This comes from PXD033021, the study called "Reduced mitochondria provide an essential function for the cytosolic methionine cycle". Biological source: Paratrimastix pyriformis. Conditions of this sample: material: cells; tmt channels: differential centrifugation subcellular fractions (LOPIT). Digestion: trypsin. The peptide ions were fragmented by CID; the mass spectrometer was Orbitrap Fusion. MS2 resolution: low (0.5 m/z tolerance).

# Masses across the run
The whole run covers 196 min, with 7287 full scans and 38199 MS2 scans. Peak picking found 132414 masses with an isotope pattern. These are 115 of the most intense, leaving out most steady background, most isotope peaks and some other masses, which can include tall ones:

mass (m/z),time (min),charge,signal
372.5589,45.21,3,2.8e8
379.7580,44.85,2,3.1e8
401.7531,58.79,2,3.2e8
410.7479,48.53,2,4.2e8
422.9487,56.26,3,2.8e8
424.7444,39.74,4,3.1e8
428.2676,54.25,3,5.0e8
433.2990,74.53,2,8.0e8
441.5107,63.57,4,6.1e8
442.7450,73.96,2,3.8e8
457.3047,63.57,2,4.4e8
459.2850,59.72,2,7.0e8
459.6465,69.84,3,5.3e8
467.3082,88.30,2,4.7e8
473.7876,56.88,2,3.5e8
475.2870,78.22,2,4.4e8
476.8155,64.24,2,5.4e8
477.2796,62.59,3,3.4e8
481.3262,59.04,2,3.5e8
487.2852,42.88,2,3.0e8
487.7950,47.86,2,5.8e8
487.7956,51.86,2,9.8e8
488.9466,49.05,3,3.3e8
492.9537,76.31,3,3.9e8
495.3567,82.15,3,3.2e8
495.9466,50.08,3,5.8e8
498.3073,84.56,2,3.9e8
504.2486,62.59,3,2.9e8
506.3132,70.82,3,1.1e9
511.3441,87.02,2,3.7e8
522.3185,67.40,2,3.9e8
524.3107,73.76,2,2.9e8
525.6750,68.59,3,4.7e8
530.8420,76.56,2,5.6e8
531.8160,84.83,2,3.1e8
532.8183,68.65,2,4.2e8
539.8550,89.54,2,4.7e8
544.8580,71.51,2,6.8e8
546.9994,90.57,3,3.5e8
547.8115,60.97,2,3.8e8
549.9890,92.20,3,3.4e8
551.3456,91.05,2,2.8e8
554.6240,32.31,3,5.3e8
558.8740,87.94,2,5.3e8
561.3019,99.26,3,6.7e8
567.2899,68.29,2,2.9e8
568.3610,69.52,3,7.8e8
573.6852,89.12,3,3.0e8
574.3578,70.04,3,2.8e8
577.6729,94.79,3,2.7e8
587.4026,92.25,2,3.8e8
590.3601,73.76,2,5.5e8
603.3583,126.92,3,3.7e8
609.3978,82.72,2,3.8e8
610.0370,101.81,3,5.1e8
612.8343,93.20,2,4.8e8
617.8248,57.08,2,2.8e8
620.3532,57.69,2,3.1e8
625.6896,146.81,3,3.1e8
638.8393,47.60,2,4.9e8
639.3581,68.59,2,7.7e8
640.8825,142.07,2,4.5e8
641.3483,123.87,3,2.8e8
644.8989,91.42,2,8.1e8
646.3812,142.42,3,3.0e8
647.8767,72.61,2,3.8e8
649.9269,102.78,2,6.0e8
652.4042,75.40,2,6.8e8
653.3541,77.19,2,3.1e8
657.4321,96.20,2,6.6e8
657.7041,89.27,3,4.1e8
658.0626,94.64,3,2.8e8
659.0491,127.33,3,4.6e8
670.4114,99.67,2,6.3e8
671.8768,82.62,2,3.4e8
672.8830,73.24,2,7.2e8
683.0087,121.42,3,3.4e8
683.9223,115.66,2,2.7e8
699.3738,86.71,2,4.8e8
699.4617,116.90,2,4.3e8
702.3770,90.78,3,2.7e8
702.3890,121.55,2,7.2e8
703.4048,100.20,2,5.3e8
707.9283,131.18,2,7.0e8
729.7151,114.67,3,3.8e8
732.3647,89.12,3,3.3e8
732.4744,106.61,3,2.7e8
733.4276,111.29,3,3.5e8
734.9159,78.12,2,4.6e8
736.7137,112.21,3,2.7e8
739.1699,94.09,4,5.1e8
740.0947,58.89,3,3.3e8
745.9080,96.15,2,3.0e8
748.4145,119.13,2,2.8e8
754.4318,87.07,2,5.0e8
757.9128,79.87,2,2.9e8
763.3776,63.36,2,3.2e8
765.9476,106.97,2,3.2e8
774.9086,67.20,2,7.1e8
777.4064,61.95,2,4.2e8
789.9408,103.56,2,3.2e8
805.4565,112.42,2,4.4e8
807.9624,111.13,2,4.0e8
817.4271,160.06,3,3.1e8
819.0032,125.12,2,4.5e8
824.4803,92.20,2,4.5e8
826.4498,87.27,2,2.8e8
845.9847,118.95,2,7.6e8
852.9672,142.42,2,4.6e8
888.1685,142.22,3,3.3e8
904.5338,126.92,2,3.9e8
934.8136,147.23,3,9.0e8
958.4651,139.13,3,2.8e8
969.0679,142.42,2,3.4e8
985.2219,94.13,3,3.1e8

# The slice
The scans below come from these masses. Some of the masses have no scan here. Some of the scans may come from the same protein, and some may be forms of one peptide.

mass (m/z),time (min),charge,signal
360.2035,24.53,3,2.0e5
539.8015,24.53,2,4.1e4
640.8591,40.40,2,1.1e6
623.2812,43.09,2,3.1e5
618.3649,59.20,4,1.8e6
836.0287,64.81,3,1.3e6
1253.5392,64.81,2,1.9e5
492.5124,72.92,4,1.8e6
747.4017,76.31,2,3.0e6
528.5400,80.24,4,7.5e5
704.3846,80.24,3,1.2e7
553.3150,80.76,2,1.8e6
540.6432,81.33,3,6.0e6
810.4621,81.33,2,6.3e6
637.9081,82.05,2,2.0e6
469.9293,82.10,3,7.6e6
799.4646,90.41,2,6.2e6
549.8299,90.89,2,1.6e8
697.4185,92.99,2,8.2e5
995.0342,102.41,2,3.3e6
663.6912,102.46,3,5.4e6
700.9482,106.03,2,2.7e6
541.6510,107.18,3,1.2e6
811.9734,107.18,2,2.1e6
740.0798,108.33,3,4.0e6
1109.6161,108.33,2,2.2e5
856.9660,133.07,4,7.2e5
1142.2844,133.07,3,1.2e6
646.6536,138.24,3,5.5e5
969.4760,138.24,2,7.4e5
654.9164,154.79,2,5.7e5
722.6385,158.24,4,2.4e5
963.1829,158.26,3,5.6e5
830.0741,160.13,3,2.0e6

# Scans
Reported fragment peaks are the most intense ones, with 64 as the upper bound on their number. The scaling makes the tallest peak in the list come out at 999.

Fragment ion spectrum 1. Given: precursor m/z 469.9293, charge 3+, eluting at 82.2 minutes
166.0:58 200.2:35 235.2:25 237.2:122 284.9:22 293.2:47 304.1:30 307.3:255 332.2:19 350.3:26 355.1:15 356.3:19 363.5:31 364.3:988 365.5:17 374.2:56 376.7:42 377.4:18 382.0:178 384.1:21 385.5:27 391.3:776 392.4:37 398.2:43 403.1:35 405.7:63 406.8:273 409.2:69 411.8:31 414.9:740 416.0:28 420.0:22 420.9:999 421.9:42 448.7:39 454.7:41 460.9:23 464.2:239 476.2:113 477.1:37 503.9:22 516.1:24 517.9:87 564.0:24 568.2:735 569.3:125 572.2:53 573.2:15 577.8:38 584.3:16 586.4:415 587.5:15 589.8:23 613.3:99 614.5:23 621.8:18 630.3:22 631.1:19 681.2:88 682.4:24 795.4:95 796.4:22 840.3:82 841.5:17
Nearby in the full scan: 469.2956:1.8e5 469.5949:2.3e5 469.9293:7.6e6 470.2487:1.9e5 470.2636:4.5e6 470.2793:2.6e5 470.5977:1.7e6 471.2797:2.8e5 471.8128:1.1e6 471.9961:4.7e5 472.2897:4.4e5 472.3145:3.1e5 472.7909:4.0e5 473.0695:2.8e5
Proposed sequence: [+229.1629]-FVHNLPPHAF
Assignment confidence: 99%
Fragment matches: [(166.0, "y1"), (237.2, "y2"), (307.3, "b3^2"), (364.3, "b4^2"), (374.2, "y3"), (391.3, "b8^3"), (398.2, "y7^2"), (414.9, "b9^3"), (420.9, "b5^2"), (464.2, "prec-18^3"), (476.2, "b2"), (477.1, "b2 iso1"), (517.9, "b7^2"), (568.2, "y5"), (569.3, "y5 iso1"), (586.4, "b8^2"), (613.3, "b3"), (614.5, "b3 iso1"), (681.2, "y6"), (682.4, "y6 iso1"), (795.4, "y7"), (796.4, "y7 iso1"), (840.3, "b5"), (841.5, "b5 iso1")]

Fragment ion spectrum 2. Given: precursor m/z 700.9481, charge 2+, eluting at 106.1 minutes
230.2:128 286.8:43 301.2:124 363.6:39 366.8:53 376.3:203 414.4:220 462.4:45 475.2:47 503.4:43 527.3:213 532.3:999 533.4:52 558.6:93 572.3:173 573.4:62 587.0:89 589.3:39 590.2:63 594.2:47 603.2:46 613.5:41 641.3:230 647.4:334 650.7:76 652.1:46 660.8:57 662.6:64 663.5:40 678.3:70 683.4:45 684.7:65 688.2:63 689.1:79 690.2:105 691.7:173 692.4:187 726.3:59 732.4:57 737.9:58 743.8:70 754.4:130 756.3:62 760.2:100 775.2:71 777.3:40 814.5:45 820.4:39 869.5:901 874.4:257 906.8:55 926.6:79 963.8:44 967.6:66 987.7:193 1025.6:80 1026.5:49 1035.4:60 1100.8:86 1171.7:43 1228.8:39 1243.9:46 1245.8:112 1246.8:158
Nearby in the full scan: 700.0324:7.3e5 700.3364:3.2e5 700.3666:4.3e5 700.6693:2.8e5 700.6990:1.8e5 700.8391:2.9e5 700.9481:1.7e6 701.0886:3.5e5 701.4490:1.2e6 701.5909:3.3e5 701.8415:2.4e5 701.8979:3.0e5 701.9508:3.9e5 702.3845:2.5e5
Proposed sequence: [+229.1629]-ALLNIDGVK[+229.1629]
Assignment confidence: 99%
Fragment matches: [(301.2, "b1"), (376.3, "y1"), (414.4, "b2"), (475.2, "y2"), (527.3, "b3"), (532.3, "y3"), (533.4, "y3 iso1"), (641.3, "b4"), (647.4, "y4"), (691.7, "prec-18^2"), (754.4, "b5"), (760.2, "y5"), (869.5, "b6"), (874.4, "y6"), (926.6, "b7"), (987.7, "y7"), (1025.6, "b8"), (1026.5, "b8 iso1"), (1100.8, "y8")]

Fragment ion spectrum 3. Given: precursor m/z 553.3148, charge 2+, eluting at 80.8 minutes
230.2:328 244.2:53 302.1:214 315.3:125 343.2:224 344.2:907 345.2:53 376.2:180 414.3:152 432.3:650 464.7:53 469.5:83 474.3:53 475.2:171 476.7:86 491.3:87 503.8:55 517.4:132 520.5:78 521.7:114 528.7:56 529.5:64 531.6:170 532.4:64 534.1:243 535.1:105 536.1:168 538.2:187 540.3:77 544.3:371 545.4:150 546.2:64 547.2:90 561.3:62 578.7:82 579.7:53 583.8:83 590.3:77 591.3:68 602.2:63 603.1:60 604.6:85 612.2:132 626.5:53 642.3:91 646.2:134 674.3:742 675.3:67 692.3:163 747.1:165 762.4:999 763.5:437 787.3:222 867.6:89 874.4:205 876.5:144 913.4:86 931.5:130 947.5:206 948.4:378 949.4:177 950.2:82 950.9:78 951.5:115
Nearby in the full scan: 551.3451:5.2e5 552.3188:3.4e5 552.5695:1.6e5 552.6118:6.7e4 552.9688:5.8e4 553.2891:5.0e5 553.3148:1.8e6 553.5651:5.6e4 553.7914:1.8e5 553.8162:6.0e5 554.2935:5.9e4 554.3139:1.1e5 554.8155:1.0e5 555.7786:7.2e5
Proposed sequence: [+229.1629]-LAMELSGR
Assignment confidence: 99%
Fragment matches: [(302.1, "y3-17"), (315.3, "a1"), (343.2, "b1"), (414.3, "b2"), (432.3, "y4"), (517.4, "a3"), (544.3, "prec-18^2"), (561.3, "y5"), (674.3, "b4"), (692.3, "y6"), (787.3, "b5"), (874.4, "b6"), (913.4, "b7-18"), (931.5, "b7")]

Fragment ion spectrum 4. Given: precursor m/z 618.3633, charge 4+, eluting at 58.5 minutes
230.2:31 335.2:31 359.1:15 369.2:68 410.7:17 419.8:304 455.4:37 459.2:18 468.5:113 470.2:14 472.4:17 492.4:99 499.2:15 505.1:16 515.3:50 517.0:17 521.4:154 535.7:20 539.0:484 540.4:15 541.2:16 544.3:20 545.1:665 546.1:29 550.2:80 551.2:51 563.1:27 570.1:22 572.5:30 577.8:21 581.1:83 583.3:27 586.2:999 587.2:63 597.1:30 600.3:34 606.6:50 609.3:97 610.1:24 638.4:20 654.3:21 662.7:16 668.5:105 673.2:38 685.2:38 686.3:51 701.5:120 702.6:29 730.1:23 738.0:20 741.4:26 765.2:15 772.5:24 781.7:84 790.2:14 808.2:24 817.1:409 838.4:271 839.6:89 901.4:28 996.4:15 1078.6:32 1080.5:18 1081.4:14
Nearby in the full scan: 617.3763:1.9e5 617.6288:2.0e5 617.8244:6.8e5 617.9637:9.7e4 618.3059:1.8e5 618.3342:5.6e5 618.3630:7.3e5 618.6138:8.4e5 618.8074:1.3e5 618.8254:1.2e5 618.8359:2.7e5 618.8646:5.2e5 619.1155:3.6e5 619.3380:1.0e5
Proposed sequence: [+229.1629]-RK[+229.1629]PAPAPVQASAPSADVPPR
Assignment confidence: 99%
Fragment matches: [(369.2, "y3"), (419.8, "y8^2"), (455.4, "y9^2"), (468.5, "y4"), (492.4, "b10^3"), (521.4, "b11^3"), (545.1, "b12^3"), (583.3, "y5"), (638.4, "b8^2"), (654.3, "y6"), (668.5, "b16^3"), (701.5, "b17^3"), (738.0, "b10^2"), (741.4, "y7"), (781.7, "b11^2"), (817.1, "b12^2"), (838.4, "y8"), (839.6, "y8 iso1")]

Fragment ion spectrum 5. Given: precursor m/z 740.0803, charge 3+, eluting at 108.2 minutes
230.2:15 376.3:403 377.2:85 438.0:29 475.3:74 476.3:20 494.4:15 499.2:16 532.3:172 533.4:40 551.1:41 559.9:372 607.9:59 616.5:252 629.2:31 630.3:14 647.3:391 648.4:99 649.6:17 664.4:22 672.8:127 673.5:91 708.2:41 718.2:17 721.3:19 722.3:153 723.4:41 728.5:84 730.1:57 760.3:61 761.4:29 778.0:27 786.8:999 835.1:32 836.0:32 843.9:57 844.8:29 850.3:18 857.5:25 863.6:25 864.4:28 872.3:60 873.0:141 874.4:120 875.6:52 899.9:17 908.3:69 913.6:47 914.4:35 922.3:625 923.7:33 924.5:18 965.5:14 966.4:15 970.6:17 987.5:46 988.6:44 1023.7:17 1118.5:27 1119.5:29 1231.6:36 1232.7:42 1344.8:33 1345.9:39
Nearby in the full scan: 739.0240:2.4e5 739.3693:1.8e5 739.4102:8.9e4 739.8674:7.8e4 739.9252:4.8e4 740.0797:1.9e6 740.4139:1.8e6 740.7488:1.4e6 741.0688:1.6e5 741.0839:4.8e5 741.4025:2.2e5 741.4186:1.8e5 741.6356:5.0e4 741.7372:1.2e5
Compared with scan 2, this peptide measures about 817.34 Da heavier. Shared peaks include scan 2's y1, y2, y3, y4, y5, y6 and y7. Moved by the same mass: that scan's b1 to 1118.5 (b8 here), b2 to 1231.6 (b9 here).
Proposed sequence: [+229.1629]-SNQYPNNALLNIDGVK[+229.1629]
Assignment confidence: 99%
Fragment matches: [(376.3, "y1"), (377.2, "y1 iso1"), (438.0, "y6^2"), (475.3, "y2"), (476.3, "y2 iso1"), (532.3, "y3"), (533.4, "y3 iso1"), (559.9, "b8^2"), (616.5, "b9^2"), (647.3, "y4"), (648.4, "y4 iso1"), (672.8, "b10^2"), (722.3, "b4"), (723.4, "b4 iso1"), (730.1, "b11^2"), (760.3, "y5"), (761.4, "y5 iso1"), (786.8, "b12^2"), (843.9, "b13^2"), (857.5, "y6-17"), (863.6, "b14-18^2"), (874.4, "y6"), (875.6, "y6 iso1"), (922.3, "b15^2"), (987.5, "y7"), (1118.5, "b8"), (1231.6, "b9")]

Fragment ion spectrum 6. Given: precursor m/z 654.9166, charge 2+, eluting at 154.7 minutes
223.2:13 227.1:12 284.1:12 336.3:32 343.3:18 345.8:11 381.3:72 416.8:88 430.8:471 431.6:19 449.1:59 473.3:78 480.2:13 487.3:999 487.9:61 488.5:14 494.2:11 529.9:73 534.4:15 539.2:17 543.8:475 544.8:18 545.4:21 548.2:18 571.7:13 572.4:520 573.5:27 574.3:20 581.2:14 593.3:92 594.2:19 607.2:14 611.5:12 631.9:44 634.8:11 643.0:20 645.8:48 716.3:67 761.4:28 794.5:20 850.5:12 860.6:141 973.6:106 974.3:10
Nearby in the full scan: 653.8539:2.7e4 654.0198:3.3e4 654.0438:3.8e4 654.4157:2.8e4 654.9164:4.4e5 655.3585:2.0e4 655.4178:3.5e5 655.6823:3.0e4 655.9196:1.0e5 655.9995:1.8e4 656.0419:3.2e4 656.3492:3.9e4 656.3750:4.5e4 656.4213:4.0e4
Proposed sequence: [+229.1629]-LHLPAVLLGF
Assignment confidence: 99%
Fragment matches: [(336.3, "y3"), (381.3, "b5^2"), (430.8, "b6^2"), (449.1, "y4"), (487.3, "b7^2"), (543.8, "b8^2"), (572.4, "b9^2"), (593.3, "b3"), (594.2, "b3 iso1"), (645.8, "prec-18^2"), (716.3, "y7"), (761.4, "b5"), (860.6, "b6"), (973.6, "b7")]

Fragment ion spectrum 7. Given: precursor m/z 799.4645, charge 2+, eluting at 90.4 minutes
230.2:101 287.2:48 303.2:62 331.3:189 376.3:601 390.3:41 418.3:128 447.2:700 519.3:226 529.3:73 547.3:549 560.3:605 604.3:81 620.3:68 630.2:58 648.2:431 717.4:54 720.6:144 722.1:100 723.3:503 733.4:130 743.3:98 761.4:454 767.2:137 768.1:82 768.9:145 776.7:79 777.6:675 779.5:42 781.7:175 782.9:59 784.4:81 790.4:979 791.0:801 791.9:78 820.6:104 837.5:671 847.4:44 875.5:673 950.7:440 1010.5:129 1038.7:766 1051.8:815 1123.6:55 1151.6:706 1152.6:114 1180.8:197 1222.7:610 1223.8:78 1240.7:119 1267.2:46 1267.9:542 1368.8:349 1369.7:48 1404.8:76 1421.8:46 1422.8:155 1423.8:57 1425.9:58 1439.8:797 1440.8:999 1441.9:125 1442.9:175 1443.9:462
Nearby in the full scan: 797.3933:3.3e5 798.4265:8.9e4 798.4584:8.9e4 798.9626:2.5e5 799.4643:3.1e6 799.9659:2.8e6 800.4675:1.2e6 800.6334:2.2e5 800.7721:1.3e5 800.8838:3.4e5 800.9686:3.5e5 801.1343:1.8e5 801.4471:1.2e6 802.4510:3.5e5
Proposed sequence: [+229.1629]-TSETLNYLAK[+229.1629]
Assignment confidence: 99%
Fragment matches: [(303.2, "a1"), (331.3, "b1"), (376.3, "y1"), (390.3, "a2"), (418.3, "b2"), (447.2, "y2"), (519.3, "a3"), (529.3, "b3-18"), (547.3, "b3"), (560.3, "y3"), (620.3, "a4"), (630.2, "b4-18"), (648.2, "b4"), (723.3, "y4"), (733.4, "a5"), (743.3, "b5-18"), (761.4, "b5"), (790.4, "prec-18^2"), (820.6, "y5-17"), (837.5, "y5"), (847.4, "a6"), (875.5, "b6"), (950.7, "y6"), (1010.5, "a7"), (1038.7, "b7"), (1051.8, "y7"), (1123.6, "a8"), (1151.6, "b8"), (1152.6, "b8 iso1"), (1180.8, "y8"), (1222.7, "b9"), (1223.8, "b9 iso1"), (1267.9, "y9")]

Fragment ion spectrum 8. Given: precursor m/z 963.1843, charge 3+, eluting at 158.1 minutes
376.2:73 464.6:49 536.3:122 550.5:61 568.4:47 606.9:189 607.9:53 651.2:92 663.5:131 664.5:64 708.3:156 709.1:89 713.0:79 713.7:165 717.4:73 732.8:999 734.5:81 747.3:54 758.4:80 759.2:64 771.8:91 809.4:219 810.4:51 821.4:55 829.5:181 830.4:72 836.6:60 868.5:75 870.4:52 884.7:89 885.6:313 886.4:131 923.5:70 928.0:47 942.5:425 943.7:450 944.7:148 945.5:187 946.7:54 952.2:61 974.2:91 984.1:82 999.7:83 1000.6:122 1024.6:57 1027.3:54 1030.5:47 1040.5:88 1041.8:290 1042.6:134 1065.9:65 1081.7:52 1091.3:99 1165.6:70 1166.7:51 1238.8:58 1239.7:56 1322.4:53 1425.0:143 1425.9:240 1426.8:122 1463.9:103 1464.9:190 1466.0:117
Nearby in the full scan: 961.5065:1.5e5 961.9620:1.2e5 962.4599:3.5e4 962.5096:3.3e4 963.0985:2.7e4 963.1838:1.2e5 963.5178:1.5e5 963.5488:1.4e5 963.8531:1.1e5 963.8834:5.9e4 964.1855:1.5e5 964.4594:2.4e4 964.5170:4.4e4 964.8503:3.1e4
Proposed sequence: [+229.1629]-GSATVLAIGPGPVEMINEITGDC[+57.0215]K[+229.1629]
Assignment confidence: 90%
Fragment matches: [(376.2, "y1"), (536.3, "y2"), (651.2, "y3"), (708.3, "y4"), (709.1, "y4 iso1"), (758.4, "b6"), (809.4, "y5"), (829.5, "b7"), (830.4, "b7 iso1"), (942.5, "b8"), (999.7, "b9"), (1040.5, "b19^2"), (1081.7, "b20-18^2"), (1165.6, "y8"), (1166.7, "y8 iso1")]

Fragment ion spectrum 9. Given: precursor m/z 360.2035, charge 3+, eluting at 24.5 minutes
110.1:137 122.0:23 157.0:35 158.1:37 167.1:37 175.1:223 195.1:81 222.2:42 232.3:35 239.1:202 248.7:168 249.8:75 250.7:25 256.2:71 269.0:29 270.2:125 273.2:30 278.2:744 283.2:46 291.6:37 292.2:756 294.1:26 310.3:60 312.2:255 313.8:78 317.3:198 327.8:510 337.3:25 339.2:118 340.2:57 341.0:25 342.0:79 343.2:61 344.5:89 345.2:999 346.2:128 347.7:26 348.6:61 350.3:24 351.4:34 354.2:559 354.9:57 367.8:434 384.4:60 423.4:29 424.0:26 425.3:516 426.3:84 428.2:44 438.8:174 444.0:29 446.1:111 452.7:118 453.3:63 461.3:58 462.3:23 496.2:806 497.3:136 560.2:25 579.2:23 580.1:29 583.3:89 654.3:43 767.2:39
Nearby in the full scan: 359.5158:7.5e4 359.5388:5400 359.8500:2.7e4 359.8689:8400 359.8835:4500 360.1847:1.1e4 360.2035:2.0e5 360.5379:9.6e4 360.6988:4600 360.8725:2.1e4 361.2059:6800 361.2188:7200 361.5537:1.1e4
Proposed sequence: [+229.1629]-DTHALHR
Assignment confidence: 99%
Fragment matches: [(110.1, "imm H"), (158.1, "y1-17"), (175.1, "y1"), (248.7, "y4^2"), (292.2, "b3^2"), (294.1, "y2-18"), (312.2, "y2"), (317.3, "y5^2 or a1"), (327.8, "b4^2"), (345.2, "b1"), (354.2, "prec-18^3"), (367.8, "y6^2"), (425.3, "y3"), (426.3, "y3 iso1"), (428.2, "b2-18"), (446.1, "b2"), (452.7, "b6^2"), (496.2, "y4"), (497.3, "y4 iso1"), (583.3, "b3"), (654.3, "b4")]

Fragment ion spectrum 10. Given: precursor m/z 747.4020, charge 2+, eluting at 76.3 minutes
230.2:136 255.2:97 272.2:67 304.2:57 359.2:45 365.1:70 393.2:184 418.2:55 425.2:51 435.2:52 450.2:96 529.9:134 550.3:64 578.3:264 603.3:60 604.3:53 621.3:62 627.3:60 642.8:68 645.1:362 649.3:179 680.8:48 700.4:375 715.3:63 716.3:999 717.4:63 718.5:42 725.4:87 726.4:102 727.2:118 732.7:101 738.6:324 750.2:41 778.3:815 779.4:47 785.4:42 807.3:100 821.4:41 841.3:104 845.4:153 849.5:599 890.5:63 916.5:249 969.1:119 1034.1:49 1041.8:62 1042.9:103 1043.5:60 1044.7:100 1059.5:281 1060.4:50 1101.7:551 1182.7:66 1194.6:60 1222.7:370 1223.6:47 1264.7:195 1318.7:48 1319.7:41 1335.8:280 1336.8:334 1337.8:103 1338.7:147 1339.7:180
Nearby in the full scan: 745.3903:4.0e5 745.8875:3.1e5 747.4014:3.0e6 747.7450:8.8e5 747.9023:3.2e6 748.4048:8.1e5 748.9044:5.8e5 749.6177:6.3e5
Proposed sequence: [+229.1629]-YGQAEAPLYPR
Assignment confidence: 99%
Fragment matches: [(255.2, "y2-17"), (272.2, "y2"), (365.1, "a1"), (393.2, "b1"), (418.2, "y3-17"), (435.2, "y3"), (450.2, "b2"), (550.3, "a3"), (578.3, "b3"), (621.3, "a4"), (627.3, "y5-18"), (645.1, "y5"), (649.3, "b4"), (716.3, "y6"), (717.4, "y6 iso1"), (738.6, "prec-18^2"), (778.3, "b5"), (779.4, "b5 iso1"), (821.4, "a6"), (845.4, "y7"), (849.5, "b6"), (916.5, "y8"), (1044.7, "y9"), (1059.5, "b8"), (1060.4, "b8 iso1"), (1101.7, "y10"), (1194.6, "a9"), (1222.7, "b9"), (1223.6, "b9 iso1")]

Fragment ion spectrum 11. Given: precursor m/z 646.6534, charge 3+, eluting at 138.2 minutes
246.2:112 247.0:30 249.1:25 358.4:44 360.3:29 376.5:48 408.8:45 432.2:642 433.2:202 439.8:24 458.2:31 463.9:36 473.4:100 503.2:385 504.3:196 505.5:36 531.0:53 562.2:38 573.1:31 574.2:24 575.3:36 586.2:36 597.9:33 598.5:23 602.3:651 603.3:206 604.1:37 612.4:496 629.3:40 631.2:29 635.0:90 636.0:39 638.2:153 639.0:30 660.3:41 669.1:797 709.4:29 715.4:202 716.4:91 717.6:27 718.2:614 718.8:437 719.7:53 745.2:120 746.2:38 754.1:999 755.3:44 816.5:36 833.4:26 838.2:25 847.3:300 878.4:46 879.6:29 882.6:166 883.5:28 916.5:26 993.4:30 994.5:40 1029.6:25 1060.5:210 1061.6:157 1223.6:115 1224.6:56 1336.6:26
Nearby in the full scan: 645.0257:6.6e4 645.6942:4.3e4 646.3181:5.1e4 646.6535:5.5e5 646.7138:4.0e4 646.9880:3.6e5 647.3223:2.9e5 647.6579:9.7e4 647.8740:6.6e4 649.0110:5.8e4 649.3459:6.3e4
Proposed sequence: [+229.1629]-DLDGDAEDYIVAWAR
Assignment confidence: 99%
Fragment matches: [(246.2, "y2"), (432.2, "y3"), (433.2, "y3 iso1"), (439.8, "y7^2"), (458.2, "b2"), (473.4, "b7^2"), (503.2, "y4"), (573.1, "b3"), (602.3, "y5"), (603.3, "y5 iso1"), (612.4, "b9^2"), (669.1, "b10^2"), (709.4, "b11-18^2"), (715.4, "y6"), (716.4, "y6 iso1"), (718.2, "b11^2"), (745.2, "b5 or b12-18^2"), (754.1, "b12^2"), (816.5, "b6"), (847.3, "b13^2"), (878.4, "y7"), (879.6, "y7 iso1"), (882.6, "b14^2"), (993.4, "y8"), (1060.5, "b8"), (1061.6, "b8 iso1"), (1223.6, "b9"), (1224.6, "b9 iso1"), (1336.6, "b10")]

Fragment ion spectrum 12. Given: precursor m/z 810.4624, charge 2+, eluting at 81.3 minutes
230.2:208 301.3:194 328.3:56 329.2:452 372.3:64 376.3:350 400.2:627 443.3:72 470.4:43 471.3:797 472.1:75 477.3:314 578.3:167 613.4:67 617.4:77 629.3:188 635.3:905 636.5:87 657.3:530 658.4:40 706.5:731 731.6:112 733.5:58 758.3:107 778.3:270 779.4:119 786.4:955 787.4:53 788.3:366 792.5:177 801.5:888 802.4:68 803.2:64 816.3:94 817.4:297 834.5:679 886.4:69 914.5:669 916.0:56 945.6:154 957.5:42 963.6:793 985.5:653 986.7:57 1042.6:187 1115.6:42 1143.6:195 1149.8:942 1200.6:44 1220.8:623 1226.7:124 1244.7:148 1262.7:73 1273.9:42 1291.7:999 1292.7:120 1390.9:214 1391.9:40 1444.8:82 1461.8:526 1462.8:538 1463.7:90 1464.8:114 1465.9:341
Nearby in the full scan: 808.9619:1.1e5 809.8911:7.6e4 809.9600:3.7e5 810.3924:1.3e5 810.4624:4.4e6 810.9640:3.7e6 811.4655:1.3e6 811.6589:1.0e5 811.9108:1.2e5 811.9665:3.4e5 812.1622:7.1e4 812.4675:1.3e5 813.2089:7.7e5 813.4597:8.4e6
Proposed sequence: [+229.1629]-VAAWEQAGTTK[+229.1629]
Assignment confidence: 99%
Fragment matches: [(301.3, "a1"), (329.2, "b1"), (372.3, "a2"), (376.3, "y1"), (400.2, "b2"), (443.3, "a3"), (471.3, "b3"), (472.1, "b3 iso1"), (477.3, "y2"), (578.3, "y3"), (617.4, "y4-18"), (629.3, "a4"), (635.3, "y4"), (636.5, "y4 iso1"), (657.3, "b4"), (658.4, "b4 iso1"), (706.5, "y5"), (786.4, "b5"), (787.4, "b5 iso1"), (801.5, "prec-18^2"), (817.4, "y6-17"), (834.5, "y6"), (914.5, "b6"), (945.6, "y7-18"), (957.5, "a7"), (963.6, "y7"), (985.5, "b7"), (986.7, "b7 iso1"), (1042.6, "b8"), (1115.6, "a9"), (1143.6, "b9"), (1149.8, "y8"), (1220.8, "y9"), (1226.7, "b10-18"), (1244.7, "b10"), (1291.7, "y10"), (1292.7, "y10 iso1")]

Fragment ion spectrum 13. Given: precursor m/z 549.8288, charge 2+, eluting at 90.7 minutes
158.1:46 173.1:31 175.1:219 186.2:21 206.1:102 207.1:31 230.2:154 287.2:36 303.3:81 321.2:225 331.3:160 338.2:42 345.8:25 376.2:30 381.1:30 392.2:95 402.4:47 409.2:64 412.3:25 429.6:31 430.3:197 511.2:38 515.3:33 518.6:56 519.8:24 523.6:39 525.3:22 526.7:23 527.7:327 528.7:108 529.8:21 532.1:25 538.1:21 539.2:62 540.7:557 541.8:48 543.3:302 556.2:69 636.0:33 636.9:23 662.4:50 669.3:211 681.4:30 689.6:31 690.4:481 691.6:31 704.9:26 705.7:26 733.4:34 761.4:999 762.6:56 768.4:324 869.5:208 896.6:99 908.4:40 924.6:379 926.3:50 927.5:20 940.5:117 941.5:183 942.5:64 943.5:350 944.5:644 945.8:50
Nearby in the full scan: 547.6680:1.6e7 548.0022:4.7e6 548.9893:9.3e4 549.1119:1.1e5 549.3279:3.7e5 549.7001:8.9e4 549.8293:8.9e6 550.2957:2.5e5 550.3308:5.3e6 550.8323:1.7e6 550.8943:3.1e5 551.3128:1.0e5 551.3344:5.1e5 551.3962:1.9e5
Proposed sequence: [+229.1629]-TVLFAYR
Assignment confidence: 99%
Fragment matches: [(158.1, "y1-17"), (175.1, "y1"), (303.3, "a1"), (321.2, "y2-17"), (331.3, "b1"), (338.2, "y2"), (392.2, "y3-17"), (402.4, "a2"), (409.2, "y3"), (412.3, "b2-18"), (430.3, "b2"), (515.3, "a3"), (525.3, "b3-18"), (539.2, "y4-17"), (540.7, "prec-18^2"), (543.3, "b3"), (556.2, "y4"), (662.4, "a4"), (669.3, "y5"), (690.4, "b4"), (691.6, "b4 iso1"), (733.4, "a5"), (761.4, "b5"), (768.4, "y6"), (896.6, "a6"), (924.6, "b6")]

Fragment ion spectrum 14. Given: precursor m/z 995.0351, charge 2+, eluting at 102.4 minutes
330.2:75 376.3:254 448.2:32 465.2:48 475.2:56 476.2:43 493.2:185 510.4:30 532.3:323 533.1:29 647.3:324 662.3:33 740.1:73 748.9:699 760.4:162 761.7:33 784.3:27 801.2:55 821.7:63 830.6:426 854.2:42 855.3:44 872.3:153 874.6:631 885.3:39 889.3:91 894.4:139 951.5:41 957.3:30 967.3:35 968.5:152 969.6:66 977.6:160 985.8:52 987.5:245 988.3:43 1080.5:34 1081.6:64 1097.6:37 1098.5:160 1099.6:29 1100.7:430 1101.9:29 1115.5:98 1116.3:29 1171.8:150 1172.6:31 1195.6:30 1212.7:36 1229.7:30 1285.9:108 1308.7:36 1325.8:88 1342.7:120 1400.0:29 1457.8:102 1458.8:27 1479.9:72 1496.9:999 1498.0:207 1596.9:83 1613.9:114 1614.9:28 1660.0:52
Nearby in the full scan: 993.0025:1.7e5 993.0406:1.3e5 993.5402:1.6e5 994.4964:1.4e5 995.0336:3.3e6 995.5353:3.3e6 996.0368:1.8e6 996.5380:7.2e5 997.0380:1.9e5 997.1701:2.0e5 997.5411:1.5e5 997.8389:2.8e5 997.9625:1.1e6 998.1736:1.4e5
Against scan 5, the neutral mass is about 229.16 Da lighter. Shared peaks include scan 5's y1, y3, y4, y5, y6 and y7. Shifted by that mass: scan 5's b4 to 493.2, b8 to 889.3.
Proposed sequence: SNQYPNNALLNIDGVK[+229.1629]
Assignment confidence: 99%
Fragment matches: [(330.2, "b3"), (376.3, "y1"), (465.2, "a4"), (493.2, "b4"), (532.3, "y3"), (533.1, "y3 iso1"), (647.3, "y4"), (748.9, "y12^2"), (760.4, "y5"), (801.2, "b7-17"), (830.6, "y13^2"), (872.3, "b8-17"), (874.6, "y6"), (889.3, "b8"), (894.4, "y14^2"), (951.5, "y15^2"), (987.5, "y7"), (1097.6, "b10-18"), (1098.5, "b10-17"), (1099.6, "b10-17 iso1"), (1100.7, "y8"), (1115.5, "b10"), (1171.8, "y9"), (1172.6, "y9 iso1"), (1212.7, "b11-17"), (1229.7, "b11"), (1285.9, "y10"), (1325.8, "b12-17"), (1342.7, "b12"), (1400.0, "y11"), (1457.8, "b13"), (1458.8, "b13 iso1"), (1479.9, "y12-17"), (1496.9, "y12"), (1498.0, "y12 iso1"), (1596.9, "b15-17"), (1613.9, "b15"), (1614.9, "b15 iso1"), (1660.0, "y13")]

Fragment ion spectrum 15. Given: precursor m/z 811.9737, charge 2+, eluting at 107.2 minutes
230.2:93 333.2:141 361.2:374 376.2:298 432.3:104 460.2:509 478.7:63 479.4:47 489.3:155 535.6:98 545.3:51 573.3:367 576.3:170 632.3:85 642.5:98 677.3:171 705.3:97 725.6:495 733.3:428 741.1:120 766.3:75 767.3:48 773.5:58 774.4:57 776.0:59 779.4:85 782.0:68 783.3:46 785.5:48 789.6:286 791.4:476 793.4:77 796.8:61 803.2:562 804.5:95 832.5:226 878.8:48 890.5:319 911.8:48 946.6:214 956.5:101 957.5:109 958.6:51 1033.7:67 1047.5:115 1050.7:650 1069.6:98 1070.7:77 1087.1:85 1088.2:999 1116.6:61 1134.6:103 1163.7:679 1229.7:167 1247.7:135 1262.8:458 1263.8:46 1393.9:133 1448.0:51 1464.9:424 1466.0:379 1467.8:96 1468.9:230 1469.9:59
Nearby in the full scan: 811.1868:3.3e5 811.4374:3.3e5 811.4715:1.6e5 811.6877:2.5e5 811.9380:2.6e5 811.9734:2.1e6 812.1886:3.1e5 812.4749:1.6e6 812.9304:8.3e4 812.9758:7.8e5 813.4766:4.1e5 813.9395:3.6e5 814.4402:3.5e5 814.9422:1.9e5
Proposed sequence: [+229.1629]-MVLC[+57.0215]VNTSLK[+229.1629]
Assignment confidence: 99%
Fragment matches: [(333.2, "a1"), (361.2, "b1"), (376.2, "y1"), (432.3, "a2"), (460.2, "b2"), (489.3, "y2"), (545.3, "a3"), (573.3, "b3"), (576.3, "y3"), (632.3, "y9^2"), (677.3, "y4"), (705.3, "a4"), (733.3, "b4"), (773.5, "y5-18"), (791.4, "y5"), (803.2, "prec-18^2"), (804.5, "a5"), (832.5, "b5"), (890.5, "y6"), (946.6, "b6"), (1033.7, "y7-17"), (1047.5, "b7"), (1050.7, "y7"), (1116.6, "b8-18"), (1134.6, "b8"), (1163.7, "y8"), (1229.7, "b9-18"), (1247.7, "b9"), (1262.8, "y9"), (1263.8, "y9 iso1")]

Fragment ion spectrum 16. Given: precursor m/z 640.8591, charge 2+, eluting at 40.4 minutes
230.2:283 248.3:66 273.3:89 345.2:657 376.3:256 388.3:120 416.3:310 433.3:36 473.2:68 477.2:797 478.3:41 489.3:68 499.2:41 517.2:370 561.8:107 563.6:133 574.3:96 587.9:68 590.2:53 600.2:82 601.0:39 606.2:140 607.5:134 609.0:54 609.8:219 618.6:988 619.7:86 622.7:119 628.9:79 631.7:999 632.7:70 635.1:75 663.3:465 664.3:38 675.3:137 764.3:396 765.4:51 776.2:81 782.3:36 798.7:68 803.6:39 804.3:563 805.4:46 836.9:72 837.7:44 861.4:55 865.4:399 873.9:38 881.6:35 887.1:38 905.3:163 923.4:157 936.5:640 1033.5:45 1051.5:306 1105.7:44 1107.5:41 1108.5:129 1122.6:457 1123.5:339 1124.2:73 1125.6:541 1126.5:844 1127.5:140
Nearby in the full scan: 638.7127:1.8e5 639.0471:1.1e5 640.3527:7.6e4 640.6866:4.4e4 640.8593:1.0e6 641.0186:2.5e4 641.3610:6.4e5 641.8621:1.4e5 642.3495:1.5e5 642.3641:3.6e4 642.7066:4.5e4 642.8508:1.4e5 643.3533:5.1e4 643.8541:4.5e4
Proposed sequence: [+229.1629]-DATTGETK[+229.1629]
Assignment confidence: 99%
Fragment matches: [(345.2, "b1"), (376.3, "y1"), (388.3, "a2"), (416.3, "b2"), (433.3, "y6^2"), (477.2, "y2"), (478.3, "y2 iso1"), (489.3, "a3"), (499.2, "b3-18"), (517.2, "b3"), (590.2, "a4"), (600.2, "b4-18"), (606.2, "y3"), (631.7, "prec-18^2"), (663.3, "y4"), (664.3, "y4 iso1"), (675.3, "b5"), (764.3, "y5"), (765.4, "y5 iso1"), (804.3, "b6"), (805.4, "b6 iso1"), (865.4, "y6"), (905.3, "b7"), (936.5, "y7")]

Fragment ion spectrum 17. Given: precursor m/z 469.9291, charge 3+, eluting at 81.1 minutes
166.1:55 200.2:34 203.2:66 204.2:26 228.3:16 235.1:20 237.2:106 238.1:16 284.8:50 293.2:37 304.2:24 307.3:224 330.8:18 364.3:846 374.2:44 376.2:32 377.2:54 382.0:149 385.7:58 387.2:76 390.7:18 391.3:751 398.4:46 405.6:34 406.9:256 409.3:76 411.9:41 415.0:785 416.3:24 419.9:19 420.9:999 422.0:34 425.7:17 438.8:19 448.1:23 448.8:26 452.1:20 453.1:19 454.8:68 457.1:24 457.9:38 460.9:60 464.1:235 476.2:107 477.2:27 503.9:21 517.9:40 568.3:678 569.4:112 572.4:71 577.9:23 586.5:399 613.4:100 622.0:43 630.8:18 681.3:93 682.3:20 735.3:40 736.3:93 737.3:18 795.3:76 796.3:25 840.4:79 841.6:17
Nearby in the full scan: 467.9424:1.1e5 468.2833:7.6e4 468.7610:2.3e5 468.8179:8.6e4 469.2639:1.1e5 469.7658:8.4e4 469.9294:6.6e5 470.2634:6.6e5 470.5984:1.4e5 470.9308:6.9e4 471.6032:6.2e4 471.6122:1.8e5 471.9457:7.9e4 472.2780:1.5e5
Same precursor as scan 1. The peaks in common include scan 1's b9^3, y1, y2, y3, y5, y6, y7 and y7^2.
Proposed sequence: [+229.1629]-FVHNLPPHAF
Assignment confidence: 99%
Fragment matches: [(166.1, "y1"), (237.2, "y2"), (284.8, "y5^2"), (307.3, "b3^2"), (364.3, "b4^2"), (374.2, "y3"), (377.2, "b1"), (391.3, "b8^3"), (398.4, "y7^2"), (415.0, "b9^3"), (420.9, "b5^2"), (464.1, "prec-18^3"), (476.2, "b2"), (477.2, "b2 iso1"), (517.9, "b7^2"), (568.3, "y5"), (569.4, "y5 iso1"), (586.5, "b8^2"), (613.4, "b3"), (622.0, "b9^2"), (681.3, "y6"), (682.3, "y6 iso1"), (795.3, "y7"), (796.3, "y7 iso1"), (840.4, "b5"), (841.6, "b5 iso1")]

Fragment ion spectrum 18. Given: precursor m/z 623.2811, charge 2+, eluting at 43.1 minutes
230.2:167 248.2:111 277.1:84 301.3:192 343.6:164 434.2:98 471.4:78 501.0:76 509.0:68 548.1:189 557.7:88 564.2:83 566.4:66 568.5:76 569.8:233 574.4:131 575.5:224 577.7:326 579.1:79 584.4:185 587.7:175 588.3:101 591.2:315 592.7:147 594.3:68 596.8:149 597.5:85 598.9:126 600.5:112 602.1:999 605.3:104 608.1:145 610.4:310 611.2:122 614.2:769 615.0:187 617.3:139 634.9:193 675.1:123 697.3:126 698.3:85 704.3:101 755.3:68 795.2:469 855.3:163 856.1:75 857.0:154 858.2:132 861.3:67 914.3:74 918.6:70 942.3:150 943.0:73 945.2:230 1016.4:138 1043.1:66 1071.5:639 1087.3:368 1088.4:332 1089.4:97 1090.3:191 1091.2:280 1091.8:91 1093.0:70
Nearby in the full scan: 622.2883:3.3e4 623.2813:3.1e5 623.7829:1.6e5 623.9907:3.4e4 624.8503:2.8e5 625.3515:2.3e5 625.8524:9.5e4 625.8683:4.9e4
Proposed sequence: not identified

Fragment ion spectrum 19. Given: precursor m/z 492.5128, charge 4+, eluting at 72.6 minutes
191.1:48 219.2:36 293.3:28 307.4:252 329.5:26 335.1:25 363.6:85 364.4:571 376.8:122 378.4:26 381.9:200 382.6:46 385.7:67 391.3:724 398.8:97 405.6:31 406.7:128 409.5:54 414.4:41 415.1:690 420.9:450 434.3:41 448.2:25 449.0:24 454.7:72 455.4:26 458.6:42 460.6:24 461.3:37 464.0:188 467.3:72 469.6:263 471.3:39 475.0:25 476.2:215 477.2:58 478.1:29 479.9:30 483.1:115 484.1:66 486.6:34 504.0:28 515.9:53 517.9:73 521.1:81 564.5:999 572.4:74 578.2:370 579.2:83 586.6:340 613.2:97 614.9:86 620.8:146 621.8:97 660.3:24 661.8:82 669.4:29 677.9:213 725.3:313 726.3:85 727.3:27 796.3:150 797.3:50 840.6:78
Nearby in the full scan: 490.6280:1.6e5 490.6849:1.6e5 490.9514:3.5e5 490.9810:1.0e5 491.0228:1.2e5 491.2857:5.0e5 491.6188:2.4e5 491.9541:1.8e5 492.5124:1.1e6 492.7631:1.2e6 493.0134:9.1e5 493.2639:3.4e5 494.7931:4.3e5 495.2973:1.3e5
Relative to scan 1, this peptide measures about 559.26 Da heavier. Recurring here: that scan's b3, b4^2, b5, b5^2, b7^2, b8^2, b8^3 and b9^3. Moved by the same mass, divided by the ion's charge: scan 1's y1 to 725.3 (y6 here), y2 to 796.3 (y7 here), y7^2 to 677.9 (y12^2 here).
Proposed sequence: [+229.1629]-FVHNLPPHAFGSVC[+57.0215]R
Assignment confidence: 99%
Fragment matches: [(335.1, "y2"), (364.4, "b4^2"), (376.8, "y10^3"), (391.3, "b8^3"), (398.8, "y7^2"), (415.1, "b9^3"), (420.9, "b5^2"), (434.3, "y3"), (464.0, "b10^3"), (467.3, "y8^2"), (476.2, "b2"), (477.2, "b2 iso1"), (483.1, "b11^3"), (517.9, "b7^2"), (521.1, "y4"), (564.5, "y10^2"), (578.2, "y5"), (579.2, "y5 iso1"), (586.6, "b8^2"), (613.2, "b3"), (620.8, "y11^2"), (677.9, "y12^2"), (725.3, "y6"), (726.3, "y6 iso1"), (796.3, "y7"), (797.3, "y7 iso1"), (840.6, "b5")]

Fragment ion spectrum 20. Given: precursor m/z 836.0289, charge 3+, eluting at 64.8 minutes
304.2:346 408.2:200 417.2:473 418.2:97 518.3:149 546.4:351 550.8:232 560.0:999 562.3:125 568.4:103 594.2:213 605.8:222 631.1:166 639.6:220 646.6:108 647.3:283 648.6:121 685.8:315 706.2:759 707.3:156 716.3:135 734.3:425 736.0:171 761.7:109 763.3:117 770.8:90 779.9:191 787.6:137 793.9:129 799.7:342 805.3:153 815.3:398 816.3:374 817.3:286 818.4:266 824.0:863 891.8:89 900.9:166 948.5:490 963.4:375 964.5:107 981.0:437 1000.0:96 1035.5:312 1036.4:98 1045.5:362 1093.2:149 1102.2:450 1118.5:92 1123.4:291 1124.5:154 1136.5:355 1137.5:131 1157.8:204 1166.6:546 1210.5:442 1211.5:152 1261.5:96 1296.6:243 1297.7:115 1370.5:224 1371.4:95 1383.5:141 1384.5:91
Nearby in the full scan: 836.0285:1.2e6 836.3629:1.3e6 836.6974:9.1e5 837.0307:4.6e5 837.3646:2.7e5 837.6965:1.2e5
Proposed sequence: [+229.1629]-SGSVSSVDSTC[+57.0215]SC[+57.0215]EQC[+57.0215]ELER
Assignment confidence: 99%
Fragment matches: [(304.2, "y2"), (417.2, "y3"), (418.2, "y3 iso1"), (546.4, "y4"), (560.0, "b10-18^2 or b4"), (562.3, "y8^2"), (605.8, "y9^2"), (647.3, "b5"), (685.8, "y10^2"), (706.2, "y5"), (707.3, "y5 iso1"), (716.3, "b6-18"), (734.3, "b6"), (763.3, "b13-18^2"), (779.9, "y12^2"), (815.3, "b7-18"), (891.8, "b15-18^2"), (900.9, "b15^2"), (948.5, "b8"), (963.4, "y7"), (964.5, "y7 iso1"), (981.0, "b16^2"), (1035.5, "b9"), (1036.4, "b9 iso1"), (1045.5, "b17^2"), (1093.2, "b18-18^2"), (1102.2, "b18^2"), (1118.5, "b10-18"), (1123.4, "y8"), (1124.5, "y8 iso1"), (1136.5, "b10"), (1137.5, "b10 iso1"), (1166.6, "b19^2"), (1210.5, "y9"), (1211.5, "y9 iso1"), (1296.6, "b11"), (1297.7, "b11 iso1"), (1370.5, "y10"), (1371.4, "y10 iso1"), (1383.5, "b12"), (1384.5, "b12 iso1")]

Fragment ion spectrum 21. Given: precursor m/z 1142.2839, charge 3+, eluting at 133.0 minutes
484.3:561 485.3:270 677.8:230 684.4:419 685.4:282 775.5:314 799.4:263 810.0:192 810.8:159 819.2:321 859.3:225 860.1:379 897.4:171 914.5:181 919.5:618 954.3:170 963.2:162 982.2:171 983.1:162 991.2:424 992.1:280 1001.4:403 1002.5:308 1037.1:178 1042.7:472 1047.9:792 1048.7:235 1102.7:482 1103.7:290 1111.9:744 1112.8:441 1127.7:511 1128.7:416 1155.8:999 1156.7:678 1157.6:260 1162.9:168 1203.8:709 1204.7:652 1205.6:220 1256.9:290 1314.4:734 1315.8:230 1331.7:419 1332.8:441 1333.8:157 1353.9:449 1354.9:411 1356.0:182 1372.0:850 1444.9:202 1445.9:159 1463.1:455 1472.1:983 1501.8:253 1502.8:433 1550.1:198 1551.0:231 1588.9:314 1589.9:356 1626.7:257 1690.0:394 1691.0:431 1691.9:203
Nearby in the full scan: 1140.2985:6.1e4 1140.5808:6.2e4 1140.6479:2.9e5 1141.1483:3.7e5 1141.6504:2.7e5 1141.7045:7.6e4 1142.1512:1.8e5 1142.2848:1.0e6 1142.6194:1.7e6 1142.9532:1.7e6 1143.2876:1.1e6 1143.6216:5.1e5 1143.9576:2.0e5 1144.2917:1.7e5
Proposed sequence: [+229.1629]-VRLEEEGIPTPVSVTSGLQTTSDDSLPLVR
Assignment confidence: 99%
Fragment matches: [(484.3, "y4"), (677.8, "b10^2"), (684.4, "y6"), (775.5, "b12^2"), (799.4, "y7"), (819.2, "b13^2"), (914.5, "y8"), (919.5, "b15^2"), (982.2, "b17-18^2"), (991.2, "b17^2"), (1001.4, "y9"), (1002.5, "y9 iso1"), (1042.7, "b7"), (1047.9, "b18^2"), (1102.7, "y10"), (1103.7, "y10 iso1"), (1111.9, "b19^2"), (1155.8, "b8"), (1156.7, "b8 iso1"), (1203.8, "y11"), (1204.7, "y11 iso1"), (1331.7, "y12"), (1353.9, "b10"), (1354.9, "b10 iso1"), (1444.9, "y13"), (1445.9, "y13 iso1"), (1501.8, "y14"), (1550.1, "b12"), (1551.0, "b12 iso1"), (1588.9, "y15"), (1589.9, "y15 iso1"), (1690.0, "y16"), (1691.0, "y16 iso1")]

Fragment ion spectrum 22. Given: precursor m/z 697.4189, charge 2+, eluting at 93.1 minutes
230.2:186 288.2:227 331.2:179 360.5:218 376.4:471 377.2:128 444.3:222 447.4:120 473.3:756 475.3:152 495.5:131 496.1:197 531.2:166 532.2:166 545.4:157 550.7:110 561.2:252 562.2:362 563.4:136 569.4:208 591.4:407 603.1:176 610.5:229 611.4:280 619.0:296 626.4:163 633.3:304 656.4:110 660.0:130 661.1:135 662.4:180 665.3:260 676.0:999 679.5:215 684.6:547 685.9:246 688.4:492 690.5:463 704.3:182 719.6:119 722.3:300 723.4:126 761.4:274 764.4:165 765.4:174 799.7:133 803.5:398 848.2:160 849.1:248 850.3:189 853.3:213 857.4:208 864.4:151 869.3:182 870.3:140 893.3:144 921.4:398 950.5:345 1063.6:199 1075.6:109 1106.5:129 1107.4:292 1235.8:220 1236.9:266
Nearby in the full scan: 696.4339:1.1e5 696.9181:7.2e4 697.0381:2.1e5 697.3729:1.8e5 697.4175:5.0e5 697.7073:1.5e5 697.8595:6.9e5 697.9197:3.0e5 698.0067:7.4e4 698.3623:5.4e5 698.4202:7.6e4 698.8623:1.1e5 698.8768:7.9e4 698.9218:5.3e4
Proposed sequence: [+229.1629]-TLFVAC[+57.0215]PK[+229.1629]
Assignment confidence: 99%
Fragment matches: [(331.2, "b1"), (376.4, "y1"), (377.2, "y1 iso1"), (444.3, "b2"), (473.3, "y2"), (591.4, "b3"), (633.3, "y3"), (688.4, "prec-18^2"), (690.5, "b4"), (704.3, "y4"), (761.4, "b5"), (803.5, "y5"), (921.4, "b6"), (950.5, "y6"), (1063.6, "y7")]

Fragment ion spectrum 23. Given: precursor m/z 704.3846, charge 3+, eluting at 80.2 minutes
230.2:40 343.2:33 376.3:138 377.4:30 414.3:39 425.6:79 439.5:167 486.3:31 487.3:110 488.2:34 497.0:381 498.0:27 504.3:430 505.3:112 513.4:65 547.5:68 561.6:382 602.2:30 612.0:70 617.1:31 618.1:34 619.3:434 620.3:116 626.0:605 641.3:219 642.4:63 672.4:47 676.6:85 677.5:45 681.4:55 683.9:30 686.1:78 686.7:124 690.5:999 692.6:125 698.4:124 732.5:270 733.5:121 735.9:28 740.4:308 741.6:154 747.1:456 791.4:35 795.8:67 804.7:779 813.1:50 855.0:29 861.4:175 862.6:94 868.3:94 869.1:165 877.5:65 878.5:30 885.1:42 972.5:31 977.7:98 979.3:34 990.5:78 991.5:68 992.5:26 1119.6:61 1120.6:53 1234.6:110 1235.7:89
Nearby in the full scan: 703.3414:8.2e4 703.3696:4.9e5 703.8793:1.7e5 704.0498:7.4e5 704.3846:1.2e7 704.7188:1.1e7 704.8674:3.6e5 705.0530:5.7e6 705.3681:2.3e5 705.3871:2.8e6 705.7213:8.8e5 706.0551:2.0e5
Proposed sequence: [+229.1629]-IAVQVHDEEELDQK[+229.1629]
Assignment confidence: 99%
Fragment matches: [(343.2, "b1"), (376.3, "y1"), (377.4, "y1 iso1"), (414.3, "b2"), (439.5, "b6^2"), (486.3, "y2-18"), (487.3, "y2-17"), (488.2, "y2-17 iso1"), (497.0, "b7^2"), (504.3, "y2"), (505.3, "y2 iso1"), (513.4, "b3"), (561.6, "b8^2"), (619.3, "y3"), (620.3, "y3 iso1"), (626.0, "b9^2"), (641.3, "b4"), (642.4, "b4 iso1"), (681.4, "b10-18^2"), (686.7, "y9^2"), (690.5, "b10^2"), (698.4, "prec-18^3"), (732.5, "y4"), (733.5, "y4 iso1"), (735.9, "y10^2"), (740.4, "b5"), (741.6, "b5 iso1"), (747.1, "b11^2"), (804.7, "b12^2"), (861.4, "y5"), (862.6, "y5 iso1"), (868.3, "b13^2"), (877.5, "b6"), (878.5, "b6 iso1"), (885.1, "y13^2"), (972.5, "y6-18"), (990.5, "y6"), (1119.6, "y7"), (1120.6, "y7 iso1"), (1234.6, "y8"), (1235.7, "y8 iso1")]

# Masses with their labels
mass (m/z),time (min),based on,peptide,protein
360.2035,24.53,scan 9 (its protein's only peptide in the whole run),[+229.1629]-DTHALHR,Uncharacterized protein (A0ABQ8UMB5) (rests on one peptide)
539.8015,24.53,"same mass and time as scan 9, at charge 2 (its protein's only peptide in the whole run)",[+229.1629]-DTHALHR,Uncharacterized protein (A0ABQ8UMB5) (rests on one peptide)
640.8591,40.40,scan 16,[+229.1629]-DATTGETK[+229.1629],60S ribosomal protein L35a-1 (A0ABQ8UT20)
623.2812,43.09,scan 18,not assigned,-
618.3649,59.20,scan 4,[+229.1629]-RK[+229.1629]PAPAPVQASAPSADVPPR,peptidyl-tRNA hydrolase (A0ABQ8UUW1)
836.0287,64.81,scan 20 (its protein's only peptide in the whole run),[+229.1629]-SGSVSSVDSTC[+57.0215]SC[+57.0215]EQC[+57.0215]ELER,Uncharacterized protein (A0ABQ8UFM1) (rests on one peptide)
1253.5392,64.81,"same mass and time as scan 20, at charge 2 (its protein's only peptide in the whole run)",[+229.1629]-SGSVSSVDSTC[+57.0215]SC[+57.0215]EQC[+57.0215]ELER,Uncharacterized protein (A0ABQ8UFM1) (rests on one peptide)
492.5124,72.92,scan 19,[+229.1629]-FVHNLPPHAFGSVC[+57.0215]R,60S ribosomal protein L35a-1 (A0ABQ8UT20)
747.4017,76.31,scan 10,[+229.1629]-YGQAEAPLYPR,Carboxylic ester hydrolase (A0ABQ8UQT9)
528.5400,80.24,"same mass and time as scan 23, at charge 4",[+229.1629]-IAVQVHDEEELDQK[+229.1629],peptidyl-tRNA hydrolase (A0ABQ8UUW1)
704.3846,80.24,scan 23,[+229.1629]-IAVQVHDEEELDQK[+229.1629],peptidyl-tRNA hydrolase (A0ABQ8UUW1)
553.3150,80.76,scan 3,[+229.1629]-LAMELSGR,Carboxylic ester hydrolase (A0ABQ8UQT9)
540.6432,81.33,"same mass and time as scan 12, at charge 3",[+229.1629]-VAAWEQAGTTK[+229.1629],peptidyl-tRNA hydrolase (A0ABQ8UUW1)
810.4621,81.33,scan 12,[+229.1629]-VAAWEQAGTTK[+229.1629],peptidyl-tRNA hydrolase (A0ABQ8UUW1)
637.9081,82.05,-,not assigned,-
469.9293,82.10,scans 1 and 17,[+229.1629]-FVHNLPPHAF,60S ribosomal protein L35a-1 (A0ABQ8UT20)
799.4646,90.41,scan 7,[+229.1629]-TSETLNYLAK[+229.1629],ABC3 transporter permease C-terminal domain-containing protein (A0ABQ8UQ25)
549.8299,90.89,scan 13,[+229.1629]-TVLFAYR,60S ribosomal protein L35a-1 (A0ABQ8UT20)
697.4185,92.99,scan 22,[+229.1629]-TLFVAC[+57.0215]PK[+229.1629],ABC3 transporter permease C-terminal domain-containing protein (A0ABQ8UQ25)
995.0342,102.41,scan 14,SNQYPNNALLNIDGVK[+229.1629],60S ribosomal protein L35a-1 (A0ABQ8UT20)
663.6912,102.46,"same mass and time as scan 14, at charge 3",SNQYPNNALLNIDGVK[+229.1629],60S ribosomal protein L35a-1 (A0ABQ8UT20)
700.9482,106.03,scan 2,[+229.1629]-ALLNIDGVK[+229.1629],60S ribosomal protein L35a-1 (A0ABQ8UT20)
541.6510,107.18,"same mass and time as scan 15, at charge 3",[+229.1629]-MVLC[+57.0215]VNTSLK[+229.1629],peptidyl-tRNA hydrolase (A0ABQ8UUW1)
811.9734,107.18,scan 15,[+229.1629]-MVLC[+57.0215]VNTSLK[+229.1629],peptidyl-tRNA hydrolase (A0ABQ8UUW1)
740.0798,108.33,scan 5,[+229.1629]-SNQYPNNALLNIDGVK[+229.1629],60S ribosomal protein L35a-1 (A0ABQ8UT20)
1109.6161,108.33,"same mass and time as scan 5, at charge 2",[+229.1629]-SNQYPNNALLNIDGVK[+229.1629],60S ribosomal protein L35a-1 (A0ABQ8UT20)
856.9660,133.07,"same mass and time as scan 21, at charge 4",[+229.1629]-VRLEEEGIPTPVSVTSGLQTTSDDSLPLVR,ABC3 transporter permease C-terminal domain-containing protein (A0ABQ8UQ25)
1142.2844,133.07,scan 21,[+229.1629]-VRLEEEGIPTPVSVTSGLQTTSDDSLPLVR,ABC3 transporter permease C-terminal domain-containing protein (A0ABQ8UQ25)
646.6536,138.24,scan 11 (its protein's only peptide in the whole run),[+229.1629]-DLDGDAEDYIVAWAR,Uncharacterized protein (A0ABQ8U4B8) (rests on one peptide)
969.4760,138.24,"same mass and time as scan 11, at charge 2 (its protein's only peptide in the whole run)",[+229.1629]-DLDGDAEDYIVAWAR,Uncharacterized protein (A0ABQ8U4B8) (rests on one peptide)
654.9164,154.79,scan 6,[+229.1629]-LHLPAVLLGF,60S ribosomal protein L35a-1 (A0ABQ8UT20)
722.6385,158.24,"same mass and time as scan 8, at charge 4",[+229.1629]-GSATVLAIGPGPVEMINEITGDC[+57.0215]K[+229.1629],peptidyl-tRNA hydrolase (A0ABQ8UUW1)
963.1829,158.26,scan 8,[+229.1629]-GSATVLAIGPGPVEMINEITGDC[+57.0215]K[+229.1629],peptidyl-tRNA hydrolase (A0ABQ8UUW1)
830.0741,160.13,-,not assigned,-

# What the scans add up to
- Scans 1, 2, 5, 6, 13, 14, 16, 17 and 19: 7 peptides of 60S ribosomal protein L35a-1 (PAPYR_3119, A0ABQ8UT20). These scans cover residues 4-13, 18-33, 45-51, 57-64 and 87-101 of its 109 residues.
- Scans 3 and 10: 2 peptides of Carboxylic ester hydrolase (PAPYR_3443, A0ABQ8UQT9). These scans cover residues 231-238 and 440-450 of its 534 residues.
- Scans 4, 8, 12, 15 and 23: 5 peptides of peptidyl-tRNA hydrolase (PAPYR_108, A0ABQ8UUW1). These scans cover residues 37-56, 68-77, 106-130 and 155-178 of its 180 residues.
- Scans 7, 21 and 22: 3 peptides of ABC3 transporter permease C-terminal domain-containing protein (PAPYR_3178, A0ABQ8UQ25). These scans cover residues 803-832, 875-884 and 944-951 of its 1127 residues.